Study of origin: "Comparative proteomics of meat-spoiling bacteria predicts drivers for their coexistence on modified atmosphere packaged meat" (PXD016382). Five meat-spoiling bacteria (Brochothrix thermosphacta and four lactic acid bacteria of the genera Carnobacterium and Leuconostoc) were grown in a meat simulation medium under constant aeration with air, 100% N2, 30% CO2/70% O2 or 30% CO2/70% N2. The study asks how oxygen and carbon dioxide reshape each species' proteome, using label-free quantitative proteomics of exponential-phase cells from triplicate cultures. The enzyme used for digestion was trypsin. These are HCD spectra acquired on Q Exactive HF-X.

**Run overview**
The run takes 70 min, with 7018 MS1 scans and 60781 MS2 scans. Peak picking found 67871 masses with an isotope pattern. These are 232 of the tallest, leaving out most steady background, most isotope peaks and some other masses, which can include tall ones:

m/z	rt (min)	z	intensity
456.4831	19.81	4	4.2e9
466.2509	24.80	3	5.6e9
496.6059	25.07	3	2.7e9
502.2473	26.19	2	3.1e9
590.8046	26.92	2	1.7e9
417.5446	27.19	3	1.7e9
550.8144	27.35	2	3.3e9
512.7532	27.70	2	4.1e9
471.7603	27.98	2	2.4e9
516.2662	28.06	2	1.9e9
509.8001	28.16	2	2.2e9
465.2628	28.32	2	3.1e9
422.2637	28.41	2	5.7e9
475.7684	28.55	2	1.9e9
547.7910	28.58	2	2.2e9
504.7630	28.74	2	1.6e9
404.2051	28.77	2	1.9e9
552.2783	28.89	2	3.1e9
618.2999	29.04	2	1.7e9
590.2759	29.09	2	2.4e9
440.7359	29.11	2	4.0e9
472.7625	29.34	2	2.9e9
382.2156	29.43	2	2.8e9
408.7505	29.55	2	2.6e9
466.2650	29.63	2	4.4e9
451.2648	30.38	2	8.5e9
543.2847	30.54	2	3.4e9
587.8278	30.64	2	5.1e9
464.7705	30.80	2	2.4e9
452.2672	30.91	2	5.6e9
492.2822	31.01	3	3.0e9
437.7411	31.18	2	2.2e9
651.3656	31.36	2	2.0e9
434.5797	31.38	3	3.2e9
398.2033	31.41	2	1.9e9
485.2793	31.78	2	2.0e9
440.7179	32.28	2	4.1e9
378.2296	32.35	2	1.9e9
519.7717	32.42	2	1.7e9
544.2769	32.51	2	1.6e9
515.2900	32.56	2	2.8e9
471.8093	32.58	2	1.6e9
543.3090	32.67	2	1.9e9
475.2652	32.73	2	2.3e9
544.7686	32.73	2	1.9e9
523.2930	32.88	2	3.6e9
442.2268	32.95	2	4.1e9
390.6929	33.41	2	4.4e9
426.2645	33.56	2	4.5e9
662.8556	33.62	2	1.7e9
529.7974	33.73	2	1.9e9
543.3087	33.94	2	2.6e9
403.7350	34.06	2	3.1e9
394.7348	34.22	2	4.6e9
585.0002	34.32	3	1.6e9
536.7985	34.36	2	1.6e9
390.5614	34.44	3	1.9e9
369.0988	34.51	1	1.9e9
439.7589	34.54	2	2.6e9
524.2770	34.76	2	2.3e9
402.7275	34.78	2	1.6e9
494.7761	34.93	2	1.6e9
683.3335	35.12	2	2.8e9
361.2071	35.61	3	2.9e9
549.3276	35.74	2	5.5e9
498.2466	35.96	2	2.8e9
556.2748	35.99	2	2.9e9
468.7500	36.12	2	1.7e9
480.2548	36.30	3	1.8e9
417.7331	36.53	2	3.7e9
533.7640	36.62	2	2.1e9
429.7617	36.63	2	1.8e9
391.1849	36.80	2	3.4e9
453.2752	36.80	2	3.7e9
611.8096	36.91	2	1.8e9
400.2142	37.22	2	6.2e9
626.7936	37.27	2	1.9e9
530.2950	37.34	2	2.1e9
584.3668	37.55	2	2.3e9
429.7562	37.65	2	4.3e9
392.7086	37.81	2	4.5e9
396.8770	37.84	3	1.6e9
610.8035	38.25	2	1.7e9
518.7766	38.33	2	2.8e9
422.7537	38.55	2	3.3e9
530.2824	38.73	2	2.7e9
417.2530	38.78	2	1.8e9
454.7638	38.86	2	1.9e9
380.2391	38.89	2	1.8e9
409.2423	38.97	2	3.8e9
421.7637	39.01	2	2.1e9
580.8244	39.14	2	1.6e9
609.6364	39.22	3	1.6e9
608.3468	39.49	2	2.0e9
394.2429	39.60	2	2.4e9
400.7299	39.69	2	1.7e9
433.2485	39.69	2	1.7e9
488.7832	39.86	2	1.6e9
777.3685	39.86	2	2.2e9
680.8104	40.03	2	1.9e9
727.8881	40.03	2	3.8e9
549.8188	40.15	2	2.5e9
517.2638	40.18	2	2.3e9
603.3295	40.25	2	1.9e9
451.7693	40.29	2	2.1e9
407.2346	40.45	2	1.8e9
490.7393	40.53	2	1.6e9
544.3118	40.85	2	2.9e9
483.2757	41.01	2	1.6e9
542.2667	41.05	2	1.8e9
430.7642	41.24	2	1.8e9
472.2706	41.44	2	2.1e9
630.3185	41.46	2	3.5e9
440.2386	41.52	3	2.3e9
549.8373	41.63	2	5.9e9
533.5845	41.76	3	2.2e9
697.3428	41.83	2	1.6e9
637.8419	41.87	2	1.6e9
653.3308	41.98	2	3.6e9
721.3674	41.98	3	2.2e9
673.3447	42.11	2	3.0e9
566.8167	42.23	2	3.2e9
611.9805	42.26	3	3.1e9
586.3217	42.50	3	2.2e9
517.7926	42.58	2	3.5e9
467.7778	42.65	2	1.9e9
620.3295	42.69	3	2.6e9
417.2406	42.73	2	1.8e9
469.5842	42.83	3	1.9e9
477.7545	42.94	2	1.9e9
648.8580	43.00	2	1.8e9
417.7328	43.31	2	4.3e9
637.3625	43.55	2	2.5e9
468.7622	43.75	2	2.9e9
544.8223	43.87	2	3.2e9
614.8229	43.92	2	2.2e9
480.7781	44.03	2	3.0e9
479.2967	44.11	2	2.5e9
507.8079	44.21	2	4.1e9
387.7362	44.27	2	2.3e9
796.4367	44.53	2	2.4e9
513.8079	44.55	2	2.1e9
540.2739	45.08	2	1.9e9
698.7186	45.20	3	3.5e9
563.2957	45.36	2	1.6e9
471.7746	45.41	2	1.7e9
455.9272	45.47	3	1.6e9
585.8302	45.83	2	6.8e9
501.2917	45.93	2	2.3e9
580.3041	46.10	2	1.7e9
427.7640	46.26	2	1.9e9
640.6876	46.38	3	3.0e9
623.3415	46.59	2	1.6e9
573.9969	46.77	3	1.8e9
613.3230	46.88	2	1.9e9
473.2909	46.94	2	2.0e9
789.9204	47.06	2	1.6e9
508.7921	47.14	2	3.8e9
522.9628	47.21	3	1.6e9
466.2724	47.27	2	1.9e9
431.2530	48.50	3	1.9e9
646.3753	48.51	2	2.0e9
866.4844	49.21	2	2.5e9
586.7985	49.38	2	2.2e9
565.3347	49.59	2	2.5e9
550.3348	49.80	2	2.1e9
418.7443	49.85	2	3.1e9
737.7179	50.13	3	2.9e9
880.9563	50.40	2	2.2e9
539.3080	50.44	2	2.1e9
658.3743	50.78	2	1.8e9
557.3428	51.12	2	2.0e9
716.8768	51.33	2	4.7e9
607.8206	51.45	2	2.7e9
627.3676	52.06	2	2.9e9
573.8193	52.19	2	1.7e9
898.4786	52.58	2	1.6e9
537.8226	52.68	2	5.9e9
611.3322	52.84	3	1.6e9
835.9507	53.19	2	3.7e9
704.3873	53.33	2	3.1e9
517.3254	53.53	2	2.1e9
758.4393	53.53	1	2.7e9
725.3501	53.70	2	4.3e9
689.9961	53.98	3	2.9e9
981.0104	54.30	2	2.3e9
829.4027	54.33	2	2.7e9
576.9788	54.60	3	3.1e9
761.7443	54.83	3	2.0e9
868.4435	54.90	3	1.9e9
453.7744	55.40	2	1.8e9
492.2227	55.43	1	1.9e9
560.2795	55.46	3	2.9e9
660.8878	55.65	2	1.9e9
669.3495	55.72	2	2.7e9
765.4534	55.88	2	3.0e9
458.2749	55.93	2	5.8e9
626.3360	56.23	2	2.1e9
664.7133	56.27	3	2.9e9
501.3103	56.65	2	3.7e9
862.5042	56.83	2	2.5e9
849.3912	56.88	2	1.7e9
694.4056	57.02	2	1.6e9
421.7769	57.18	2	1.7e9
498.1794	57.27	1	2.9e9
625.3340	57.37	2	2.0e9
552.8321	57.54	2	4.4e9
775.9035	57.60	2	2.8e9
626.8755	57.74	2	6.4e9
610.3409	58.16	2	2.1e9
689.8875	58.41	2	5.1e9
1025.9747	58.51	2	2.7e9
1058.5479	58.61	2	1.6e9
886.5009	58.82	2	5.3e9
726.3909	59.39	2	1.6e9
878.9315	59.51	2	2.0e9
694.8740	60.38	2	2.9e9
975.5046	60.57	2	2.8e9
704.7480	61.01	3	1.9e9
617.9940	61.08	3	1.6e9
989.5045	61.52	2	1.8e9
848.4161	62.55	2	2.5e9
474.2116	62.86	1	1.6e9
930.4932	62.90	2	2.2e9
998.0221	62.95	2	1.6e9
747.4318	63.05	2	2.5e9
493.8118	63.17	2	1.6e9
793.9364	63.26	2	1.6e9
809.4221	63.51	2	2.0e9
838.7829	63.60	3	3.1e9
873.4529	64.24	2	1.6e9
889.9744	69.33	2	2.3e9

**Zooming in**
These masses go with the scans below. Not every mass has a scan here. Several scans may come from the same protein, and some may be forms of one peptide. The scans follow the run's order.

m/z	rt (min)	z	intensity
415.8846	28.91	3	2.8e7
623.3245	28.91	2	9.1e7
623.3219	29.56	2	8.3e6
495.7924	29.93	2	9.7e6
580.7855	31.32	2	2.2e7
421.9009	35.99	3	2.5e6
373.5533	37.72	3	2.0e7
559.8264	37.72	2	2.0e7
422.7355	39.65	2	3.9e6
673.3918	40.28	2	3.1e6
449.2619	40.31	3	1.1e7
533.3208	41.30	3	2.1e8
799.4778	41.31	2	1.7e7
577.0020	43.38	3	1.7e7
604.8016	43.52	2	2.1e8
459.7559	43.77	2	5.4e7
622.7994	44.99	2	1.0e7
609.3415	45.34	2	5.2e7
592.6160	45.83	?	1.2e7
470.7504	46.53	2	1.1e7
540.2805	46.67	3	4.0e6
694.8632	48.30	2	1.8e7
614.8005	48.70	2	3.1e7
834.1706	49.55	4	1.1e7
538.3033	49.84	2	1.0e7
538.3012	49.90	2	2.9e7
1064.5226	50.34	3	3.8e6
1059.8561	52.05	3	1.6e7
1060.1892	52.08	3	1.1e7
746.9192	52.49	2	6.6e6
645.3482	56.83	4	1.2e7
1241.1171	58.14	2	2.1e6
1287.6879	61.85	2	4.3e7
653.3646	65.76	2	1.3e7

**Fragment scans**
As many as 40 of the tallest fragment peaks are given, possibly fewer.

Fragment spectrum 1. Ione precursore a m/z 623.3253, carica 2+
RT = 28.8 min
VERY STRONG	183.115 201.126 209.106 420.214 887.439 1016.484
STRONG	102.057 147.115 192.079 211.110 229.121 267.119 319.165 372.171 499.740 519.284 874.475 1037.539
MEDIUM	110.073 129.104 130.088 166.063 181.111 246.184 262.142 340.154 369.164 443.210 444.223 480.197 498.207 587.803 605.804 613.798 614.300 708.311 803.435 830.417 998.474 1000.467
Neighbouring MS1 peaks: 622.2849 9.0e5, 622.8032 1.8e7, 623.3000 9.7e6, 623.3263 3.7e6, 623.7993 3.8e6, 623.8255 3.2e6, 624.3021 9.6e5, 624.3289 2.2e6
Peak labels: 147.115 [y1] | 246.184 [y2] | 803.435 [y7] | 874.475 [y8] | 1037.539 [y9] | 587.803 [y10++] | 209.106 [b2] | 372.171 [b3] | 443.210 [b4] | 1000.467 [b9] | 129.104 [y1-H2O] | 130.088 [y1-NH3] | 181.111 [a2] | 110.073 [imm(H)]
Interpretation: AHYALQNSDVK
Estimated confidence: 0.99
Source protein: Peptide ABC transporter substrate-binding protein (KIJ07_01285, A0ABS7V110)

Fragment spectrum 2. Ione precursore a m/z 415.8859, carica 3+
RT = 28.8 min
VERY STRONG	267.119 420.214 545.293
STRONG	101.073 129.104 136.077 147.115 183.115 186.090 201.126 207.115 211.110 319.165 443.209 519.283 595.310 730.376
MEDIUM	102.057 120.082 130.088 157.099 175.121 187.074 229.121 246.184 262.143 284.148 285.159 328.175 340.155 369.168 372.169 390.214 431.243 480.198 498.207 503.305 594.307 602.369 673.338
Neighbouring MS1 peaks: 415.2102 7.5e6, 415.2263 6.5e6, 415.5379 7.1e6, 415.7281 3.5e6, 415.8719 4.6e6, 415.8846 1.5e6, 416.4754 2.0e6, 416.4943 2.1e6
Same neutral mass as scan 1, in a different charge state and at about the same time. Shared peaks include scan 1's b3, b4, y1 and y2.
Peak labels: 147.115 [y1] | 246.184 [y2] | 372.169 [b3] | 443.209 [b4] | 130.088 [y1-NH3] | 136.077 [imm(Y)]
Interpretation: AHYALQNSDVK
Estimated confidence: 0.90
Source protein: Peptide ABC transporter substrate-binding protein (KIJ07_01285, A0ABS7V110)

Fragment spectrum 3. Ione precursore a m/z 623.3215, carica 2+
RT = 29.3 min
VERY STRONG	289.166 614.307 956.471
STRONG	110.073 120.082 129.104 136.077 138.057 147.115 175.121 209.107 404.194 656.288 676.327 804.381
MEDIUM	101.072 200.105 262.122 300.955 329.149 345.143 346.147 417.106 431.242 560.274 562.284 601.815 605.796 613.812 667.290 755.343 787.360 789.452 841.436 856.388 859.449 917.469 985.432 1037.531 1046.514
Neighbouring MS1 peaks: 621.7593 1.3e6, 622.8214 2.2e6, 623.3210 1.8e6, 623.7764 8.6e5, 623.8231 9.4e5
Same precursor as scan 1. The peaks in common include that scan's b2, y1 and y9.
Peak labels: 147.115 [y1] | 562.284 [y5] | 1037.531 [y9] | 209.107 [b2] | 614.307 [parent-H2O++] | 101.072 [imm(Q)] | 110.073 [imm(H)] | 136.077 [imm(Y)]
Interpretation: AHYALQNSDVK
Estimated confidence: 0.90
Source protein: Peptide ABC transporter substrate-binding protein (KIJ07_01285, A0ABS7V110)

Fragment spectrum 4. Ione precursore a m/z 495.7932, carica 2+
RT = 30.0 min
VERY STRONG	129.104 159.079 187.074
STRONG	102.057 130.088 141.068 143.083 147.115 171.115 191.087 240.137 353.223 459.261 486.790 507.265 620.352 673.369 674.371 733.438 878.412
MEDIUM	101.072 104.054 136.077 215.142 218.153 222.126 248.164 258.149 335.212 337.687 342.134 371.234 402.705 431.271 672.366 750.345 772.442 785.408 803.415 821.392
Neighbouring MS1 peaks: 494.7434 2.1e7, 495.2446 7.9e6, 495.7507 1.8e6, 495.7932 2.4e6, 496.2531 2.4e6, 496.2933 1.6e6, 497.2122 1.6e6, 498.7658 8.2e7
Peak labels: 147.115 [y1] | 248.164 [y2] | 507.265 [y4] | 620.352 [y5] | 733.438 [y6] | 431.271 [y7++] | 258.149 [b2] | 371.234 [b3] | 129.104 [y1-H2O] | 130.088 [y1-NH3] | 240.137 [b2-H2O] | 353.223 [b3-H2O] | 102.057 [a1] | 486.790 [parent-H2O++] | 101.072 [imm(Q)] | 104.054 [imm(M)]
Interpretation: EKLIMQTK
Estimated confidence: 0.95
Source protein: Primosomal protein DnaI (dnaI, A0AB35FY31)

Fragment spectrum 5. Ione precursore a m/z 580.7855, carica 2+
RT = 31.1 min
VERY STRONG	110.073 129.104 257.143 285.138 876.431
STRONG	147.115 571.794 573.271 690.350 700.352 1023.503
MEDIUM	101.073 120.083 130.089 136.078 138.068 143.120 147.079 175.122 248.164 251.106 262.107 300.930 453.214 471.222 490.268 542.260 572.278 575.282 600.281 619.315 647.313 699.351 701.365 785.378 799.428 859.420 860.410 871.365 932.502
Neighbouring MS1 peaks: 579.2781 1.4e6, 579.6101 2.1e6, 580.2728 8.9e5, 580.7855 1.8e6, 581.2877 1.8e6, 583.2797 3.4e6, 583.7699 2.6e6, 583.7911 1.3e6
Peak labels: 147.115 [y1] | 248.164 [y2] | 490.268 [y4] | 619.315 [y5] | 690.350 [y6] | 876.431 [y7] | 1023.503 [y8] | 285.138 [b2] | 471.222 [b3] | 542.260 [b4] | 129.104 [y1-H2O] | 130.089 [y1-NH3] | 453.214 [b3-H2O] | 257.143 [a2] | 572.278 [parent-NH3++] | 101.073 [imm(Q)] | 110.073 [imm(H)] | 120.083 [imm(F)]
Interpretation: HFWAENQTK
Estimated confidence: 0.99
Source protein: Primosomal protein DnaI (dnaI, A0AB35FY31)

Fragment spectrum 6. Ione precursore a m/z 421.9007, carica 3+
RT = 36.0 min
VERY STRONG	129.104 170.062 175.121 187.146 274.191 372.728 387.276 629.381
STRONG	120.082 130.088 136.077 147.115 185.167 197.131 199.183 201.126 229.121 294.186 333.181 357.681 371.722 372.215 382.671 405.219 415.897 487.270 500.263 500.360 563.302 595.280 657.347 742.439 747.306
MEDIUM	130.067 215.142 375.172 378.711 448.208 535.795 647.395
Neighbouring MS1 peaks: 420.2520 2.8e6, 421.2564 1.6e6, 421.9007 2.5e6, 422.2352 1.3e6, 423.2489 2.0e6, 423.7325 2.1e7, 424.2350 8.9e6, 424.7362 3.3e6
Peak labels: 175.121 [y1] | 274.191 [y2] | 387.276 [y3] | 500.360 [y4] | 382.671 [b6++] | 747.306 [b6-NH3] | 415.897 [parent-H2O+++] | 136.077 [imm(Y)]
Interpretation: QYKDNDLLVR
Estimated confidence: 0.90
Source protein: DNA repair protein RecO (recO, A0AB35G118)

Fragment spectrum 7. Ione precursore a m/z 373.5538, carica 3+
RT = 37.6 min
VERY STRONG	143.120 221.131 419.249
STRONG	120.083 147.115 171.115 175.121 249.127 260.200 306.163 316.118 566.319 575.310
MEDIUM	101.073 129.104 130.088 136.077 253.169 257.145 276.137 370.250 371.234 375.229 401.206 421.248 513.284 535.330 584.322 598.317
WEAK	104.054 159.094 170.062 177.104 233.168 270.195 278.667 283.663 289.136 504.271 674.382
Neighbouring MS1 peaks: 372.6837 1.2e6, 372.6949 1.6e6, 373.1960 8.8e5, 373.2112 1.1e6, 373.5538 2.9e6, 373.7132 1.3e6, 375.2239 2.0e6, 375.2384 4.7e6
Peak labels: 147.115 [y1] | 260.200 [y2] | 535.330 [y4] | 270.195 [b2] | 513.284 [b4] | 257.145 [b4++] | 584.322 [b5] | 129.104 [y1-H2O] | 130.088 [y1-NH3] | 370.250 [y3-H2O] | 371.234 [y3-NH3] | 253.169 [b2-NH3] | 101.073 [imm(Q)] | 120.083 [imm(F)]
Interpretation: LRQDAFQLK
Estimated confidence: 0.99
Source protein: Primosomal protein DnaI (dnaI, A0AB35FY31)

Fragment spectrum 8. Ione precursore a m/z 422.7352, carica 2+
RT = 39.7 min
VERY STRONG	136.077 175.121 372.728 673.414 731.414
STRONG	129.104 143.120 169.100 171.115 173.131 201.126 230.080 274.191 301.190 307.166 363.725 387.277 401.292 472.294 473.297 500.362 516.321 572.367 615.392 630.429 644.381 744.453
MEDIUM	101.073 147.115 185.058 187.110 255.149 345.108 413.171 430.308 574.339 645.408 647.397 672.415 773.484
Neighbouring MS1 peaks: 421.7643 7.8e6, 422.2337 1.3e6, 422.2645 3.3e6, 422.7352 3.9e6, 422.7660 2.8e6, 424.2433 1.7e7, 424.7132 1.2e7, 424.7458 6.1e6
Compared with scan 6, the neutral mass is about 419.22 Da lighter. The peaks in common include that scan's y1, y2, y3 and y4.
Peak labels: 175.121 [y1] | 274.191 [y2] | 387.277 [y3] | 500.362 [y4] | 615.392 [y5] | 230.080 [b2] | 345.108 [b3]
Interpretation: DNDLLVR
Estimated confidence: 0.85
Lower-ranked matches: something else - 0.15
Source protein: DNA repair protein RecO (recO, A0AB35G118)

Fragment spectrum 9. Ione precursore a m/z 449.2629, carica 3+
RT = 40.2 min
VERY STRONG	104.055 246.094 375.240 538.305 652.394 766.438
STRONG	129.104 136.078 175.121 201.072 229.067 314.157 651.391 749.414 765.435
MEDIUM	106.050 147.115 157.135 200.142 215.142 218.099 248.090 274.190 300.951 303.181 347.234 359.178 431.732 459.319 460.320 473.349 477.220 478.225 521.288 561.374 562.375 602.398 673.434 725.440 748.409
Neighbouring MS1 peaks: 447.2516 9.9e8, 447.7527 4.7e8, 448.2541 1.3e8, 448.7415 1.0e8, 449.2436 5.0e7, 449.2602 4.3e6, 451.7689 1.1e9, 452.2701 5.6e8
Peak labels: 147.115 [y1] | 473.349 [y4] | 602.398 [y5] | 673.434 [y6] | 215.142 [a2]
Interpretation: IEETSLAEVVKK
Estimated confidence: 0.90
Source protein: Primosomal protein DnaI (dnaI, A0AB35FY31)

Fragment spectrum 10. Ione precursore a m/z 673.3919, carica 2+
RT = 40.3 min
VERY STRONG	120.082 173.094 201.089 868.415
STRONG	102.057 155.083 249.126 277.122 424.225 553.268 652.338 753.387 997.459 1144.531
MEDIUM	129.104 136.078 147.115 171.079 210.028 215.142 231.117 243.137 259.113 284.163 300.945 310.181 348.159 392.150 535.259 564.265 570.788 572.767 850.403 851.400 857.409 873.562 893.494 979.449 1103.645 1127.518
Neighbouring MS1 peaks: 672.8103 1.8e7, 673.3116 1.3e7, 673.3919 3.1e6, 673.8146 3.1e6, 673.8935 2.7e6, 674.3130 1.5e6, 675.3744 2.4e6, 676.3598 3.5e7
Peak labels: 147.115 [y1] | 1103.645 [y10] | 243.137 [b2] | 129.104 [y1-H2O] | 215.142 [a2] | 102.057 [imm(E)]
Interpretation: IEETSLAEVVKK
Estimated confidence: 0.60
Lower-ranked matches: something else - 0.40
Source protein: Primosomal protein DnaI (dnaI, A0AB35FY31), if the peptide is right

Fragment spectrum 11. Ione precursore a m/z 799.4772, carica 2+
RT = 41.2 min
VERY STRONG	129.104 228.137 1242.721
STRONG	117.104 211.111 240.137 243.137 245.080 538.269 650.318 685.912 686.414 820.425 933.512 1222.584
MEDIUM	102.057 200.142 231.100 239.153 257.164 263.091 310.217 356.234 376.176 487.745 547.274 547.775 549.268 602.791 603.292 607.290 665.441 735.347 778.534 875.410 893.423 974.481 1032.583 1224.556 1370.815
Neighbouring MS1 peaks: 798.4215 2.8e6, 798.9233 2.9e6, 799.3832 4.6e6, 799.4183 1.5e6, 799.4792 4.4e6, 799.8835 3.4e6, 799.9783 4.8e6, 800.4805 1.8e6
Peak labels: 549.268 [y7] | 650.318 [y8] | 820.425 [y10] | 933.512 [y11] | 1032.583 [y12] | 1242.721 [y14] | 1370.815 [y15] | 685.912 [y15++] | 228.137 [b2] | 356.234 [b3] | 665.441 [b6] | 778.534 [b7] | 129.104 [y1-H2O] | 211.111 [b2-NH3] | 200.142 [a2] | 257.164 [internal-QK] | 310.217 [internal-PLV] | 686.414 [y15++ M+1]
Interpretation: VQKPLVIGITGGSGSGK
Estimated confidence: 0.90
Source protein: Uridine kinase (udk, A0AB35G0G4)

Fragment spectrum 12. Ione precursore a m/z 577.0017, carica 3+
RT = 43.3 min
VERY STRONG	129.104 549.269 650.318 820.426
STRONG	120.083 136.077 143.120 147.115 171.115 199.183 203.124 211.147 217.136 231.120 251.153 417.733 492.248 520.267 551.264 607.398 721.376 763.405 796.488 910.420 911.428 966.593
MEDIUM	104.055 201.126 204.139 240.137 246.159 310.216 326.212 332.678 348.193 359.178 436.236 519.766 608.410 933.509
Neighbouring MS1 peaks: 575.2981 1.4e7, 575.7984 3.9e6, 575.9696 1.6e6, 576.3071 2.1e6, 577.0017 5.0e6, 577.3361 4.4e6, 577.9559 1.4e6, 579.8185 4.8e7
Compared with scan 11, this peptide measures about 131.04 Da heavier. Recurring here: scan 11's y7, y8, y10 and y11. Shifted by that mass: that scan's b2 to 359.178 (b3 here), b6 to 796.488 (b7 here).
Peak labels: 147.115 [y1] | 204.139 [y2] | 348.193 [y4] | 492.248 [y6] | 549.269 [y7] | 650.318 [y8] | 763.405 [y9] | 820.426 [y10] | 933.509 [y11] | 231.120 [b2] | 359.178 [b3] | 796.488 [b7] | 966.593 [b9] | 129.104 [y1-H2O] | 203.124 [a2] | 143.120 [internal-IG-CO] | 171.115 [internal-IG] | 211.147 [internal-PL] | 310.216 [internal-PLV] | 104.055 [imm(M)]
Interpretation: MVQKPLVIGITGGSGSGK
Estimated confidence: 0.99
Source protein: Uridine kinase (udk, A0AB35G0G4)

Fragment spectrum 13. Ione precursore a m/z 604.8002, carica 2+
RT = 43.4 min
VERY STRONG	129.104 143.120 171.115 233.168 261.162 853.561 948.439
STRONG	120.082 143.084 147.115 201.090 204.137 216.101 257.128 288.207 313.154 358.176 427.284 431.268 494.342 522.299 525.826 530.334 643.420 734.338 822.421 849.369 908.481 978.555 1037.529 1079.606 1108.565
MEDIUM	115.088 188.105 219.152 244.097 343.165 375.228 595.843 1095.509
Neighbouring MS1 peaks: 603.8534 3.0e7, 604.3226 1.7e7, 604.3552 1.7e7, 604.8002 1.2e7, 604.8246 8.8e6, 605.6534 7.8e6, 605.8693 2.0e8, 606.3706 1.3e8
Peak labels: 288.207 [y2] | 734.338 [y6] | 849.369 [y7] | 948.439 [y8] | 1095.509 [y9] | 261.162 [b2] | 233.168 [a2] | 120.082 [imm(F)]
Interpretation: IFVDTDDDIR
Estimated confidence: 0.99
Source protein: Uridine kinase (udk, A0AB35G0G4)
Apparently also in the isolation window: VAEGDTIFVEK (2+, m/z 604.32): 147.115 [y1] | 171.115 [b2] | 375.228 [y3] | 522.299 [y4] | 908.481 [y8] | 1037.529 [y9] | 1108.565 [y10]

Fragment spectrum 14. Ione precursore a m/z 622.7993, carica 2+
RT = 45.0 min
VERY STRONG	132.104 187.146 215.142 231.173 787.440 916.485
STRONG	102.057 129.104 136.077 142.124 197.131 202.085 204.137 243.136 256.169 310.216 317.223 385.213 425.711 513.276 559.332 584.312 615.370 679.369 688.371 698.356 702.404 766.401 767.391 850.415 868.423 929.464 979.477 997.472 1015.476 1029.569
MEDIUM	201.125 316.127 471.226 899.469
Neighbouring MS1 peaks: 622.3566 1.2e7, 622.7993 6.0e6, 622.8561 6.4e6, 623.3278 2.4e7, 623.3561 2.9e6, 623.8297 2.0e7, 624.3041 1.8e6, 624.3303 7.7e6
Peak labels: 679.369 [y5] | 766.401 [y6] | 929.464 [y7] | 202.085 [b2] | 316.127 [b3] | 615.370 [y5-CH4SO] | 702.404 [y6-CH4SO] | 136.077 [imm(Y)]
Interpretation: NSNYSPLM[Oxidation]FR
Estimated confidence: 0.90
Source protein: Peptide ABC transporter substrate-binding protein (KIJ07_01285, A0ABS7V110)
Apparently also in the isolation window: LTIEVENQIGK (2+, m/z 622.36): 204.137 [y2] | 215.142 [b2] | 317.223 [y3] | 688.371 [y6] | 787.440 [y7] | 916.485 [y8] | 1029.569 [y9]

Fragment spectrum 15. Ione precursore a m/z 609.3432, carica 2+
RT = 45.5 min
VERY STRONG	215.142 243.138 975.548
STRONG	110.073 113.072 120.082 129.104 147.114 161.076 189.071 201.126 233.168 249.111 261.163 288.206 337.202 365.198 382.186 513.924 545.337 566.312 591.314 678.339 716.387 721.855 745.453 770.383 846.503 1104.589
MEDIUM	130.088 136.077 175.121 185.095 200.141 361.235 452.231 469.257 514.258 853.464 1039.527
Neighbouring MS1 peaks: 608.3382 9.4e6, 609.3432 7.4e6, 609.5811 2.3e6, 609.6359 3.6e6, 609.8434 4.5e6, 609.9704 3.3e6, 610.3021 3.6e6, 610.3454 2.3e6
Peak labels: 147.114 [y1] | 545.337 [y5] | 745.453 [y7] | 846.503 [y8] | 975.548 [y9] | 1104.589 [y10] | 243.138 [b2] | 129.104 [y1-H2O] | 130.088 [y1-NH3] | 215.142 [a2]
Interpretation: IEETSLAEVVK
Estimated confidence: 0.99
Source protein: Primosomal protein DnaI (dnaI, A0AB35FY31)

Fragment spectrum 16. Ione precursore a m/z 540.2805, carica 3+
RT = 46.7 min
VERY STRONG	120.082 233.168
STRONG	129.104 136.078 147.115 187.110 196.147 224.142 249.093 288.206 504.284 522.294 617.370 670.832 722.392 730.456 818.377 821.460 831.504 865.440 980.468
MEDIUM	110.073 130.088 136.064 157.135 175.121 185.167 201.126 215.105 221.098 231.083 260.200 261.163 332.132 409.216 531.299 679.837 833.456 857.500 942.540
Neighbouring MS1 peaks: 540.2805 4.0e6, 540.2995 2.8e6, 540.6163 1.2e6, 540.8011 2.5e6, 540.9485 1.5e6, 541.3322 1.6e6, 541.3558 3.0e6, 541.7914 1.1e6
Peak labels: 147.115 [y1] | 260.200 [y2] | 833.456 [y7] | 679.837 [y11++] | 261.163 [b2] | 129.104 [y1-H2O] | 130.088 [y1-NH3] | 670.832 [y11-H2O++] | 233.168 [a2] | 110.073 [imm(H)] | 120.082 [imm(F)]
Interpretation: FIEQMHAWQSTLK
Estimated confidence: 0.90
Source protein: DNA repair protein RecO (recO, A0AB35G118)
Apparently also in the isolation window: M[Oxidation]TTLISELR (2+, m/z 540.30): 175.121 [y1] | 249.093 [b2] | 288.206 [y2] | 504.284 [y4] | 617.370 [y5] | 730.456 [y6] | 831.504 [y7]

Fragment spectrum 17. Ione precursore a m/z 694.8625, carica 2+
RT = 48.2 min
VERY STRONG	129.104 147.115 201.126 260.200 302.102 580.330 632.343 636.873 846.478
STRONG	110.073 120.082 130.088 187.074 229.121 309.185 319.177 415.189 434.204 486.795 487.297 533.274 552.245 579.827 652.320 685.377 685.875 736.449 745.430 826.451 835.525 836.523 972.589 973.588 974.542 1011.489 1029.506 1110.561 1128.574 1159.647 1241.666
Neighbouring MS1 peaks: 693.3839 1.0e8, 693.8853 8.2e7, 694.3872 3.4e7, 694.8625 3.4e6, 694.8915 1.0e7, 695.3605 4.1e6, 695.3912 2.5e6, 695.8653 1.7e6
Peak labels: 319.177 [y3] | 434.204 [y4] | 533.274 [y5] | 632.343 [y6] | 745.430 [y7] | 846.478 [y8] | 974.542 [y9] | 187.074 [b2] | 302.102 [b3] | 415.189 [b4]
Interpretation: DADLQTIVVDSGR
Estimated confidence: 0.99
Source protein: Primosomal protein DnaI (dnaI, A0AB35FY31)

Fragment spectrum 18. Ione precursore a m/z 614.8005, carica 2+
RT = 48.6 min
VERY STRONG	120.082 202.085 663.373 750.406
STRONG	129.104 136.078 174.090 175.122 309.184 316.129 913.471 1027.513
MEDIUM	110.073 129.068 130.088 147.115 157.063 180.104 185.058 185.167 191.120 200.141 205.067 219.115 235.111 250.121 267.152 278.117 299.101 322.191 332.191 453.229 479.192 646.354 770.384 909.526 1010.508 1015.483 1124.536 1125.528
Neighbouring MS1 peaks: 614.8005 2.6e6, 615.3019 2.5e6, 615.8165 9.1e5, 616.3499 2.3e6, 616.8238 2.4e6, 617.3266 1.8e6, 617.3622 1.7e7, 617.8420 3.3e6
Compared with scan 14, this peptide measures about 16.00 Da lighter. Shared peaks include that scan's b2 and b3. Shifted by that mass: scan 14's y5 to 663.373, y6 to 750.406, y7 to 913.471.
Peak labels: 175.122 [y1] | 322.191 [y2] | 453.229 [y3] | 663.373 [y5] | 332.191 [y5++] | 750.406 [y6] | 913.471 [y7] | 1027.513 [y8] | 202.085 [b2] | 316.129 [b3] | 479.192 [b4] | 185.058 [b2-NH3] | 299.101 [b3-NH3] | 174.090 [a2] | 250.121 [internal-NY-CO] | 278.117 [internal-NY] | 120.082 [imm(F)] | 136.078 [imm(Y)]
Interpretation: NSNYSPLMFR
Estimated confidence: 0.99
Source protein: Peptide ABC transporter substrate-binding protein (KIJ07_01285, A0ABS7V110)

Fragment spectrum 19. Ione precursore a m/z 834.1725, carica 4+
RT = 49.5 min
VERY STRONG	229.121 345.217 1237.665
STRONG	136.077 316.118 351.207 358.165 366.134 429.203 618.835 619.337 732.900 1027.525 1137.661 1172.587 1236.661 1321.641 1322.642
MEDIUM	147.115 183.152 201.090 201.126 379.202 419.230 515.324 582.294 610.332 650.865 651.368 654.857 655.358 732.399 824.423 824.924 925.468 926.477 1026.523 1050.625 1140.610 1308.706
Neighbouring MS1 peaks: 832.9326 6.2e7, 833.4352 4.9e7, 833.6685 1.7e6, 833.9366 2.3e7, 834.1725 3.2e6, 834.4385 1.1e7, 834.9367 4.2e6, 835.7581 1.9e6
Peak labels: -
Interpretation: unassigned

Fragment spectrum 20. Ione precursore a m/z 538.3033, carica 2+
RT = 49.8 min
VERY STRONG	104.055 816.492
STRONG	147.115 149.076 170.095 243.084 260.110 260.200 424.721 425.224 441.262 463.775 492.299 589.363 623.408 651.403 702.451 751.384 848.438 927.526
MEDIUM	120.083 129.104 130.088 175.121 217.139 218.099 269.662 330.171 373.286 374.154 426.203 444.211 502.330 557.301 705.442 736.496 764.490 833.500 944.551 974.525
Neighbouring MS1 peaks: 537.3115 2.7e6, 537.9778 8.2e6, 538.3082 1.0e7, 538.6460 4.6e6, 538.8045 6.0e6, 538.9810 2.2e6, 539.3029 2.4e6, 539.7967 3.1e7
Peak labels: 147.115 [y1] | 260.200 [y2] | 373.286 [y3] | 502.330 [y4] | 589.363 [y5] | 702.451 [y6] | 816.492 [y7] | 944.551 [y8] | 260.110 [b2] | 374.154 [b3] | 129.104 [y1-H2O] | 130.088 [y1-NH3] | 927.526 [y8-NH3] | 463.775 [y8-H2O++] | 243.084 [b2-NH3] | 330.171 [internal-LSE] | 444.211 [internal-NLSE] | 104.055 [imm(M)]
Interpretation: MQNLSEILK
Estimated confidence: 0.99
Source protein: Primosomal protein DnaI (dnaI, A0AB35FY31)

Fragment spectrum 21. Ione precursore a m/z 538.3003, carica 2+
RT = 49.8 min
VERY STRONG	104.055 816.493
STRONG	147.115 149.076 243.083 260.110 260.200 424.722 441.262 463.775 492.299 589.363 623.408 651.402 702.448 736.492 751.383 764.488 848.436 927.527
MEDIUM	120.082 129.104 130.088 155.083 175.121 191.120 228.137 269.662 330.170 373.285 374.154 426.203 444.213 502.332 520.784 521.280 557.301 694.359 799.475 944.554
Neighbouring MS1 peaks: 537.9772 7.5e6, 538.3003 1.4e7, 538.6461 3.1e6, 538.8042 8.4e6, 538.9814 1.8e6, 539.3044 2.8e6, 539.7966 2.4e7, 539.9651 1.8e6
Same precursor as scan 20 and at about the same time. Shared peaks include scan 20's y1, y2, y3, y4, y5, y6, y7 and y8.
Peak labels: 147.115 [y1] | 260.200 [y2] | 373.285 [y3] | 502.332 [y4] | 589.363 [y5] | 702.448 [y6] | 816.493 [y7] | 944.554 [y8] | 260.110 [b2] | 374.154 [b3] | 129.104 [y1-H2O] | 130.088 [y1-NH3] | 927.527 [y8-NH3] | 463.775 [y8-H2O++] | 243.083 [b2-NH3] | 228.137 [internal-NL] | 330.170 [internal-LSE] | 444.213 [internal-NLSE] | 104.055 [imm(M)]
Interpretation: MQNLSEILK
Estimated confidence: 0.99
Source protein: Primosomal protein DnaI (dnaI, A0AB35FY31)

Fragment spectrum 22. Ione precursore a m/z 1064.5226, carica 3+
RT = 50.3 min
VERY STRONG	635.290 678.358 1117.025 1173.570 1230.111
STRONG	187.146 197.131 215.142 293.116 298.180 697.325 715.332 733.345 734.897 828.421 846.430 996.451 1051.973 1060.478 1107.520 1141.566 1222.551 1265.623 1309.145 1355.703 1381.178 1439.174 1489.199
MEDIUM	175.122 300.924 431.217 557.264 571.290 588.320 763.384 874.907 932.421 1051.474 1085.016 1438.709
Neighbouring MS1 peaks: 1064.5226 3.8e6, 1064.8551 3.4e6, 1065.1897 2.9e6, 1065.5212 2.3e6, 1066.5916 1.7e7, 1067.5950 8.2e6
Peak labels: 175.122 [y1] | 635.290 [y5] | 763.384 [y6] | 1107.520 [y9] | 1222.551 [y10] | 874.907 [y14++] | 932.421 [y15++] | 996.451 [y16++] | 1060.478 [y17++] | 1117.025 [y18++] | 1173.570 [y19++] | 1230.111 [y20++] | 1265.623 [y21++] | 1309.145 [y22++] | 1381.178 [y24++] | 1489.199 [y26++] | 215.142 [b2] | 431.217 [b4] | 733.345 [b8] | 846.430 [b9] | 571.290 [y5-CH4SO] | 1051.474 [y17-H2O++] | 1051.973 [y17-NH3++] | 1085.016 [y18-CH4SO++] | 1141.566 [y19-CH4SO++] | 197.131 [b2-H2O] | 298.180 [b3-H2O] | 557.264 [b6-H2O] | 715.332 [b8-H2O] | 828.421 [b9-H2O] | 187.146 [a2]
Interpretation: LTTDGSSAILLQQDSYYIDQSEKPM[Oxidation]SER
Estimated confidence: 0.99
Source protein: Uridine kinase (udk, A0AB35G0G4)

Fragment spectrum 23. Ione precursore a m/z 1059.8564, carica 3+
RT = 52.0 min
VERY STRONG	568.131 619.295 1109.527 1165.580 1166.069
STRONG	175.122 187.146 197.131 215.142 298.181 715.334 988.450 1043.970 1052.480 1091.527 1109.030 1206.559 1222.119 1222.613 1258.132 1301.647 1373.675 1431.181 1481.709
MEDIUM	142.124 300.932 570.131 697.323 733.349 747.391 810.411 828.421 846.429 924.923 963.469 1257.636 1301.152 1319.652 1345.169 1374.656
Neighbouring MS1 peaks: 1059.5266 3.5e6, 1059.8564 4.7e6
Peak labels: 175.122 [y1] | 619.295 [y5] | 747.391 [y6] | 963.469 [y8] | 1091.527 [y9] | 1206.559 [y10] | 1319.652 [y11] | 988.450 [y16++] | 1052.480 [y17++] | 1109.030 [y18++] | 1165.580 [y19++] | 1222.119 [y20++] | 1257.636 [y21++] | 1301.152 [y22++] | 215.142 [b2] | 733.349 [b8] | 846.429 [b9] | 1301.647 [y11-H2O] | 1043.970 [y17-NH3++] | 197.131 [b2-H2O] | 298.181 [b3-H2O] | 715.334 [b8-H2O] | 828.421 [b9-H2O] | 187.146 [a2] | 1109.527 [y18++ M+1] | 1222.613 [y20++ M+1] | 1258.132 [y21++ M+1]
Interpretation: LTTDGSSAILLQQDSYYIDQSEKPMSER with an M+2 precursor
Estimated confidence: 0.80
Lower-ranked matches: LTTDGSSAILLQ[Deamidated]QDSYYIDQSEKPMSER with an M+1 precursor - 0.15
Source protein: Uridine kinase (udk, A0AB35G0G4)

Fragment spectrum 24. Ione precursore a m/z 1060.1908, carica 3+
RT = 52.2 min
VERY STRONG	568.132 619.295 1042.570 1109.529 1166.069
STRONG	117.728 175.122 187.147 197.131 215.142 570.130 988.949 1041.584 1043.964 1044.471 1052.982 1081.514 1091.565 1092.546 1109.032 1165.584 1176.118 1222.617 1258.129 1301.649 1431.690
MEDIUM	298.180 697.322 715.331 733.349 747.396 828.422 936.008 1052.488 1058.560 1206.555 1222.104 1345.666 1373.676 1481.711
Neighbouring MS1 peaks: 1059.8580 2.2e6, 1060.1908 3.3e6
Peak labels: 175.122 [y1] | 619.295 [y5] | 747.396 [y6] | 1206.555 [y10] | 988.949 [y16++] | 1052.982 [y17++] | 1109.529 [y18++] | 1166.069 [y19++] | 1222.617 [y20++] | 1258.129 [y21++] | 1301.649 [y22++] | 1373.676 [y24++] | 1481.711 [y26++] | 215.142 [b2] | 733.349 [b8] | 1043.964 [y17-H2O++] | 1044.471 [y17-NH3++] | 197.131 [b2-H2O] | 298.180 [b3-H2O] | 715.331 [b8-H2O] | 828.422 [b9-H2O] | 187.147 [a2]
Interpretation: LTTDGSSAILLQQ[Deamidated]DSYYIDQSEKPMSER with an M+2 precursor
Estimated confidence: 0.75
Lower-ranked matches: LTTDGSSAILLQ[Deamidated]QDSYYIDQSEKPMSER with an M+2 precursor - 0.10; something else - 0.15
Source protein: Uridine kinase (udk, A0AB35G0G4)

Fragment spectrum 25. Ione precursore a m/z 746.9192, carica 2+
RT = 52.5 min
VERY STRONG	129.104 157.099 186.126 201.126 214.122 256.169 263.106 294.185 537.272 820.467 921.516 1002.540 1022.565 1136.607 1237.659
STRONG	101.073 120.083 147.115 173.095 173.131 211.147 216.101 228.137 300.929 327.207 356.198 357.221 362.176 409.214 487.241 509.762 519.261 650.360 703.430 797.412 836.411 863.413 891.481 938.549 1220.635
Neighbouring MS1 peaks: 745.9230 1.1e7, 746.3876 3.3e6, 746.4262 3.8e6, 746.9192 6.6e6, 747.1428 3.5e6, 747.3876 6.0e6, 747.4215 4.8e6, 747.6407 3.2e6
Peak labels: 147.115 [y1] | 294.185 [y2] | 409.214 [y3] | 537.272 [y4] | 650.360 [y5] | 820.467 [y7] | 921.516 [y8] | 1022.565 [y9] | 1136.607 [y10] | 1237.659 [y11] | 157.099 [b2] | 256.169 [b3] | 357.221 [b4] | 519.261 [y4-H2O] | 1220.635 [y11-NH3] | 938.549 [b10-H2O] | 129.104 [a2] | 173.131 [internal-VT-CO] | 201.126 [internal-VT] | 216.101 [internal-TN] | 263.106 [internal-DF] | 101.073 [imm(Q)] | 120.083 [imm(F)]
Interpretation: GVVTNTTGLIQDFK
Estimated confidence: 0.90
Source protein: Peptide ABC transporter substrate-binding protein (KIJ07_01285, A0ABS7V110)

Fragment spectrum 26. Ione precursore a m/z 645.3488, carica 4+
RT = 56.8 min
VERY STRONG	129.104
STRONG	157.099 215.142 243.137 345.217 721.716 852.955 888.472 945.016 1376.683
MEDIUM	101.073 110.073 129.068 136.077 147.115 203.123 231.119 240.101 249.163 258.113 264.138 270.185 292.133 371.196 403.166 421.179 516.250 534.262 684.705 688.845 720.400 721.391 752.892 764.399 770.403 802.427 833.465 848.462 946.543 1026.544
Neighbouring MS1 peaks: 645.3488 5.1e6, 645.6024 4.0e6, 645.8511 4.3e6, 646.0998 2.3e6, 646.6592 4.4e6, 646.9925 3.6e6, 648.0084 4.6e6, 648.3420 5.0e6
Peak labels: 147.115 [y1] | 345.217 [y3] | 720.400 [y6] | 848.462 [y7] | 1376.683 [y11] | 688.845 [y11++] | 752.892 [y12++] | 802.427 [y13++] | 852.955 [y14++] | 888.472 [y15++] | 945.016 [y16++] | 1026.544 [y17++] | 684.705 [y17+++] | 770.403 [y19+++] | 157.099 [b2] | 270.185 [b3] | 129.104 [a2] | 215.142 [internal-IE-CO] | 240.101 [internal-EQ-H2O] | 243.137 [internal-IE] | 258.113 [internal-EQ] | 264.138 [internal-QY-CO] | 292.133 [internal-QY] | 371.196 [internal-IEQ] | 403.166 [internal-EQY-H2O] | 421.179 [internal-EQY] | 534.262 [internal-IEQY] | 101.073 [imm(Q)] | 110.073 [imm(H)] | 136.077 [imm(Y)]
Interpretation: GVIEQYLATVKPMYHQFVEPTK
Estimated confidence: 0.99
Source protein: Uridine kinase (udk, A0AB35G0G4)

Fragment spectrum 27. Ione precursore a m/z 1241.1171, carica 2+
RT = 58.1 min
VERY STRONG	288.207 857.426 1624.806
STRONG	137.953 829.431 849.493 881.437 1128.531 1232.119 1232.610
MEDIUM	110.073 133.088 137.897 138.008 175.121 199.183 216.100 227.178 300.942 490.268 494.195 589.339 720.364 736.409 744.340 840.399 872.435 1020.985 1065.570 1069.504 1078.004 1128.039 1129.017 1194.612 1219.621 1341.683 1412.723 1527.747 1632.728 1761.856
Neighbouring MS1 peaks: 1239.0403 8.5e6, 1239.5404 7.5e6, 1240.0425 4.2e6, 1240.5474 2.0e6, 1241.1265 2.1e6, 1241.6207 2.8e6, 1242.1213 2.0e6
Peak labels: 175.121 [y1] | 288.207 [y2] | 490.268 [y4] | 589.339 [y5] | 736.409 [y6] | 849.493 [y7] | 1065.570 [y9] | 1194.612 [y10] | 1341.683 [y11] | 1412.723 [y12] | 1527.747 [y13] | 1624.806 [y14] | 1761.856 [y15] | 881.437 [y15++] | 1128.039 [y19++] | 227.178 [b2] | 720.364 [b6] | 857.426 [b7] | 1069.504 [b9] | 1632.728 [b14] | 872.435 [y15-H2O++] | 840.399 [b7-NH3] | 199.183 [a2] | 829.431 [a7] | 1232.119 [parent-H2O++] | 1232.610 [parent-NH3++] | 216.100 [internal-TN] | 494.195 [internal-TNYD] | 110.073 [imm(H)]
Interpretation: ILTNYDHPDAFETDLFVSDLR
Estimated confidence: 0.99
Source protein: Uridine kinase (udk, A0AB35G0G4)

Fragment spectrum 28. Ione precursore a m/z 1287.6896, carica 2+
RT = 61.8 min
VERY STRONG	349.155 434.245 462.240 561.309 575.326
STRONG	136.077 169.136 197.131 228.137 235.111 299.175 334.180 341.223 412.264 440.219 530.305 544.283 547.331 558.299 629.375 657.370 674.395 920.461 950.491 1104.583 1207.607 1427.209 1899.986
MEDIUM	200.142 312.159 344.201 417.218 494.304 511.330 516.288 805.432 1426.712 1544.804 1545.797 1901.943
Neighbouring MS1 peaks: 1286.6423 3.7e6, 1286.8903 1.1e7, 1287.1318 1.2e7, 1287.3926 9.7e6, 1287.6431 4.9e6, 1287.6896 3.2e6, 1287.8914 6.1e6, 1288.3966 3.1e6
Peak labels: 561.309 [y5] | 805.432 [y7] | 920.461 [y8] | 1104.583 [y10] | 950.491 [y18++] | 235.111 [b2] | 349.155 [b3] | 462.240 [b4] | 575.326 [b5] | 674.395 [b6] | 1899.986 [b18] | 200.142 [y2-H2O] | 544.283 [y5-NH3] | 558.299 [b5-NH3] | 657.370 [b6-NH3] | 434.245 [a4] | 547.331 [a5] | 169.136 [internal-VP-CO] | 197.131 [internal-VP] | 228.137 [internal-NI] | 299.175 [internal-ANI] | 341.223 [internal-NII] | 136.077 [imm(Y)]
Interpretation: YANIIVPEGGENLVAIDMLTNQAK with an M+1 precursor
Estimated confidence: 0.90
Source protein: Uridine kinase (udk, A0AB35G0G4)

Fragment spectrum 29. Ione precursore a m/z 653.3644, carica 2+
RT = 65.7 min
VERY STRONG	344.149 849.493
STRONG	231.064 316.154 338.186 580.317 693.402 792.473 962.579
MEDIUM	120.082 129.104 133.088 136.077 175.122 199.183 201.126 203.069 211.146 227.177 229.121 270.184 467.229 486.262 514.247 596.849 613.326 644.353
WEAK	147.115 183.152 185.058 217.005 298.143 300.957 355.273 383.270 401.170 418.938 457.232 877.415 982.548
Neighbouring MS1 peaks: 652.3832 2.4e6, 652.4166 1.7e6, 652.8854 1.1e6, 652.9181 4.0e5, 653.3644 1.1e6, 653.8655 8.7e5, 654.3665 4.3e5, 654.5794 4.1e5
Peak labels: 175.122 [y1] | 338.186 [y2] | 467.229 [y3] | 580.317 [y4] | 693.402 [y5] | 792.473 [y6] | 849.493 [y7] | 962.579 [y8] | 231.064 [b2] | 344.149 [b3] | 457.232 [b4] | 613.326 [b6] | 203.069 [a2] | 316.154 [a3] | 644.353 [parent-H2O++] | 199.183 [internal-IL-CO] | 201.126 [internal-DI-CO] | 227.177 [internal-IL] | 229.121 [internal-DI] | 270.184 [internal-LGV] | 383.270 [internal-ILGV] | 136.077 [imm(Y)]
Interpretation: DDILGVILEYR
Estimated confidence: 0.99
Source protein: Primosomal protein DnaI (dnaI, A0AB35FY31)

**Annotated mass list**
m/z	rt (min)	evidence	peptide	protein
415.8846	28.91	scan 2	AHYALQNSDVK	Peptide ABC transporter substrate-binding protein (A0ABS7V110)
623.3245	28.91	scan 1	AHYALQNSDVK	Peptide ABC transporter substrate-binding protein (A0ABS7V110)
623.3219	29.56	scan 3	AHYALQNSDVK	Peptide ABC transporter substrate-binding protein (A0ABS7V110)
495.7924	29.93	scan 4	EKLIMQTK	dnaI
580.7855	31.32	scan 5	HFWAENQTK	dnaI
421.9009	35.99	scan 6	QYKDNDLLVR	recO
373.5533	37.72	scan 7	LRQDAFQLK	dnaI
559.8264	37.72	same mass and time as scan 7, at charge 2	LRQDAFQLK	dnaI
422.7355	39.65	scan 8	DNDLLVR	recO
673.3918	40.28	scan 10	IEETSLAEVVKK (uncertain)	dnaI, if the peptide is right
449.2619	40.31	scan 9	IEETSLAEVVKK	dnaI
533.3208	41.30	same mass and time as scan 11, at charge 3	VQKPLVIGITGGSGSGK	udk
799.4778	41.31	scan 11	VQKPLVIGITGGSGSGK	udk
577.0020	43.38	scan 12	MVQKPLVIGITGGSGSGK	udk
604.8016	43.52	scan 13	IFVDTDDDIR	udk
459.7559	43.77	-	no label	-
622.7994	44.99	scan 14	NSNYSPLM[Oxidation]FR	Peptide ABC transporter substrate-binding protein (A0ABS7V110)
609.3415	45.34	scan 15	IEETSLAEVVK	dnaI
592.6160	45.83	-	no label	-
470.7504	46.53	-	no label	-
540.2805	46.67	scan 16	FIEQMHAWQSTLK	recO
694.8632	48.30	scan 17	DADLQTIVVDSGR	dnaI
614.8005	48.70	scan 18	NSNYSPLMFR	Peptide ABC transporter substrate-binding protein (A0ABS7V110)
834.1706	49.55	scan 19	no label	-
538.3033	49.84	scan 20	MQNLSEILK	dnaI
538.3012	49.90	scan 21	MQNLSEILK	dnaI
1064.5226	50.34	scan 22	LTTDGSSAILLQQDSYYIDQSEKPM[Oxidation]SER	udk
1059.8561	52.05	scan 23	LTTDGSSAILLQQDSYYIDQSEKPMSER with an M+2 precursor (uncertain)	udk
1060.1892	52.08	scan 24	LTTDGSSAILLQQ[Deamidated]DSYYIDQSEKPMSER with an M+2 precursor (uncertain)	udk
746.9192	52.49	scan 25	GVVTNTTGLIQDFK	Peptide ABC transporter substrate-binding protein (A0ABS7V110)
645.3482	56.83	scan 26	GVIEQYLATVKPMYHQFVEPTK	udk
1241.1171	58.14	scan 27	ILTNYDHPDAFETDLFVSDLR	udk
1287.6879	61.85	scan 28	YANIIVPEGGENLVAIDMLTNQAK with an M+1 precursor	udk
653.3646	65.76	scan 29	DDILGVILEYR	dnaI

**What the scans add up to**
- Scans 1, 2, 3, 14, 18 and 25: 3 peptides of Peptide ABC transporter substrate-binding protein (KIJ07_01285, A0ABS7V110). These scans cover residues 505-539 of its 544 residues.
- Scans 4, 5, 7, 9, 15, 17, 20, 21 and 29: 8 peptides of Primosomal protein DnaI (dnaI, A0AB35FY31). These scans cover residues 1-9, 18-29, 38-55, 122-134, 211-218 and 239-249 of its 308 residues. Scan 10 may belong here too.
- Scans 6, 8 and 16: 3 peptides of DNA repair protein RecO (recO, A0AB35G118). These scans cover residues 13-22 and 241-253 of its 263 residues.
- Scans 11, 12, 13, 22, 23, 24, 26, 27 and 28: 7 peptides of Uridine kinase (udk, A0AB35G0G4). These scans cover residues 1-18, 29-77, 131-140, 158-179 and 181-204 of its 211 residues.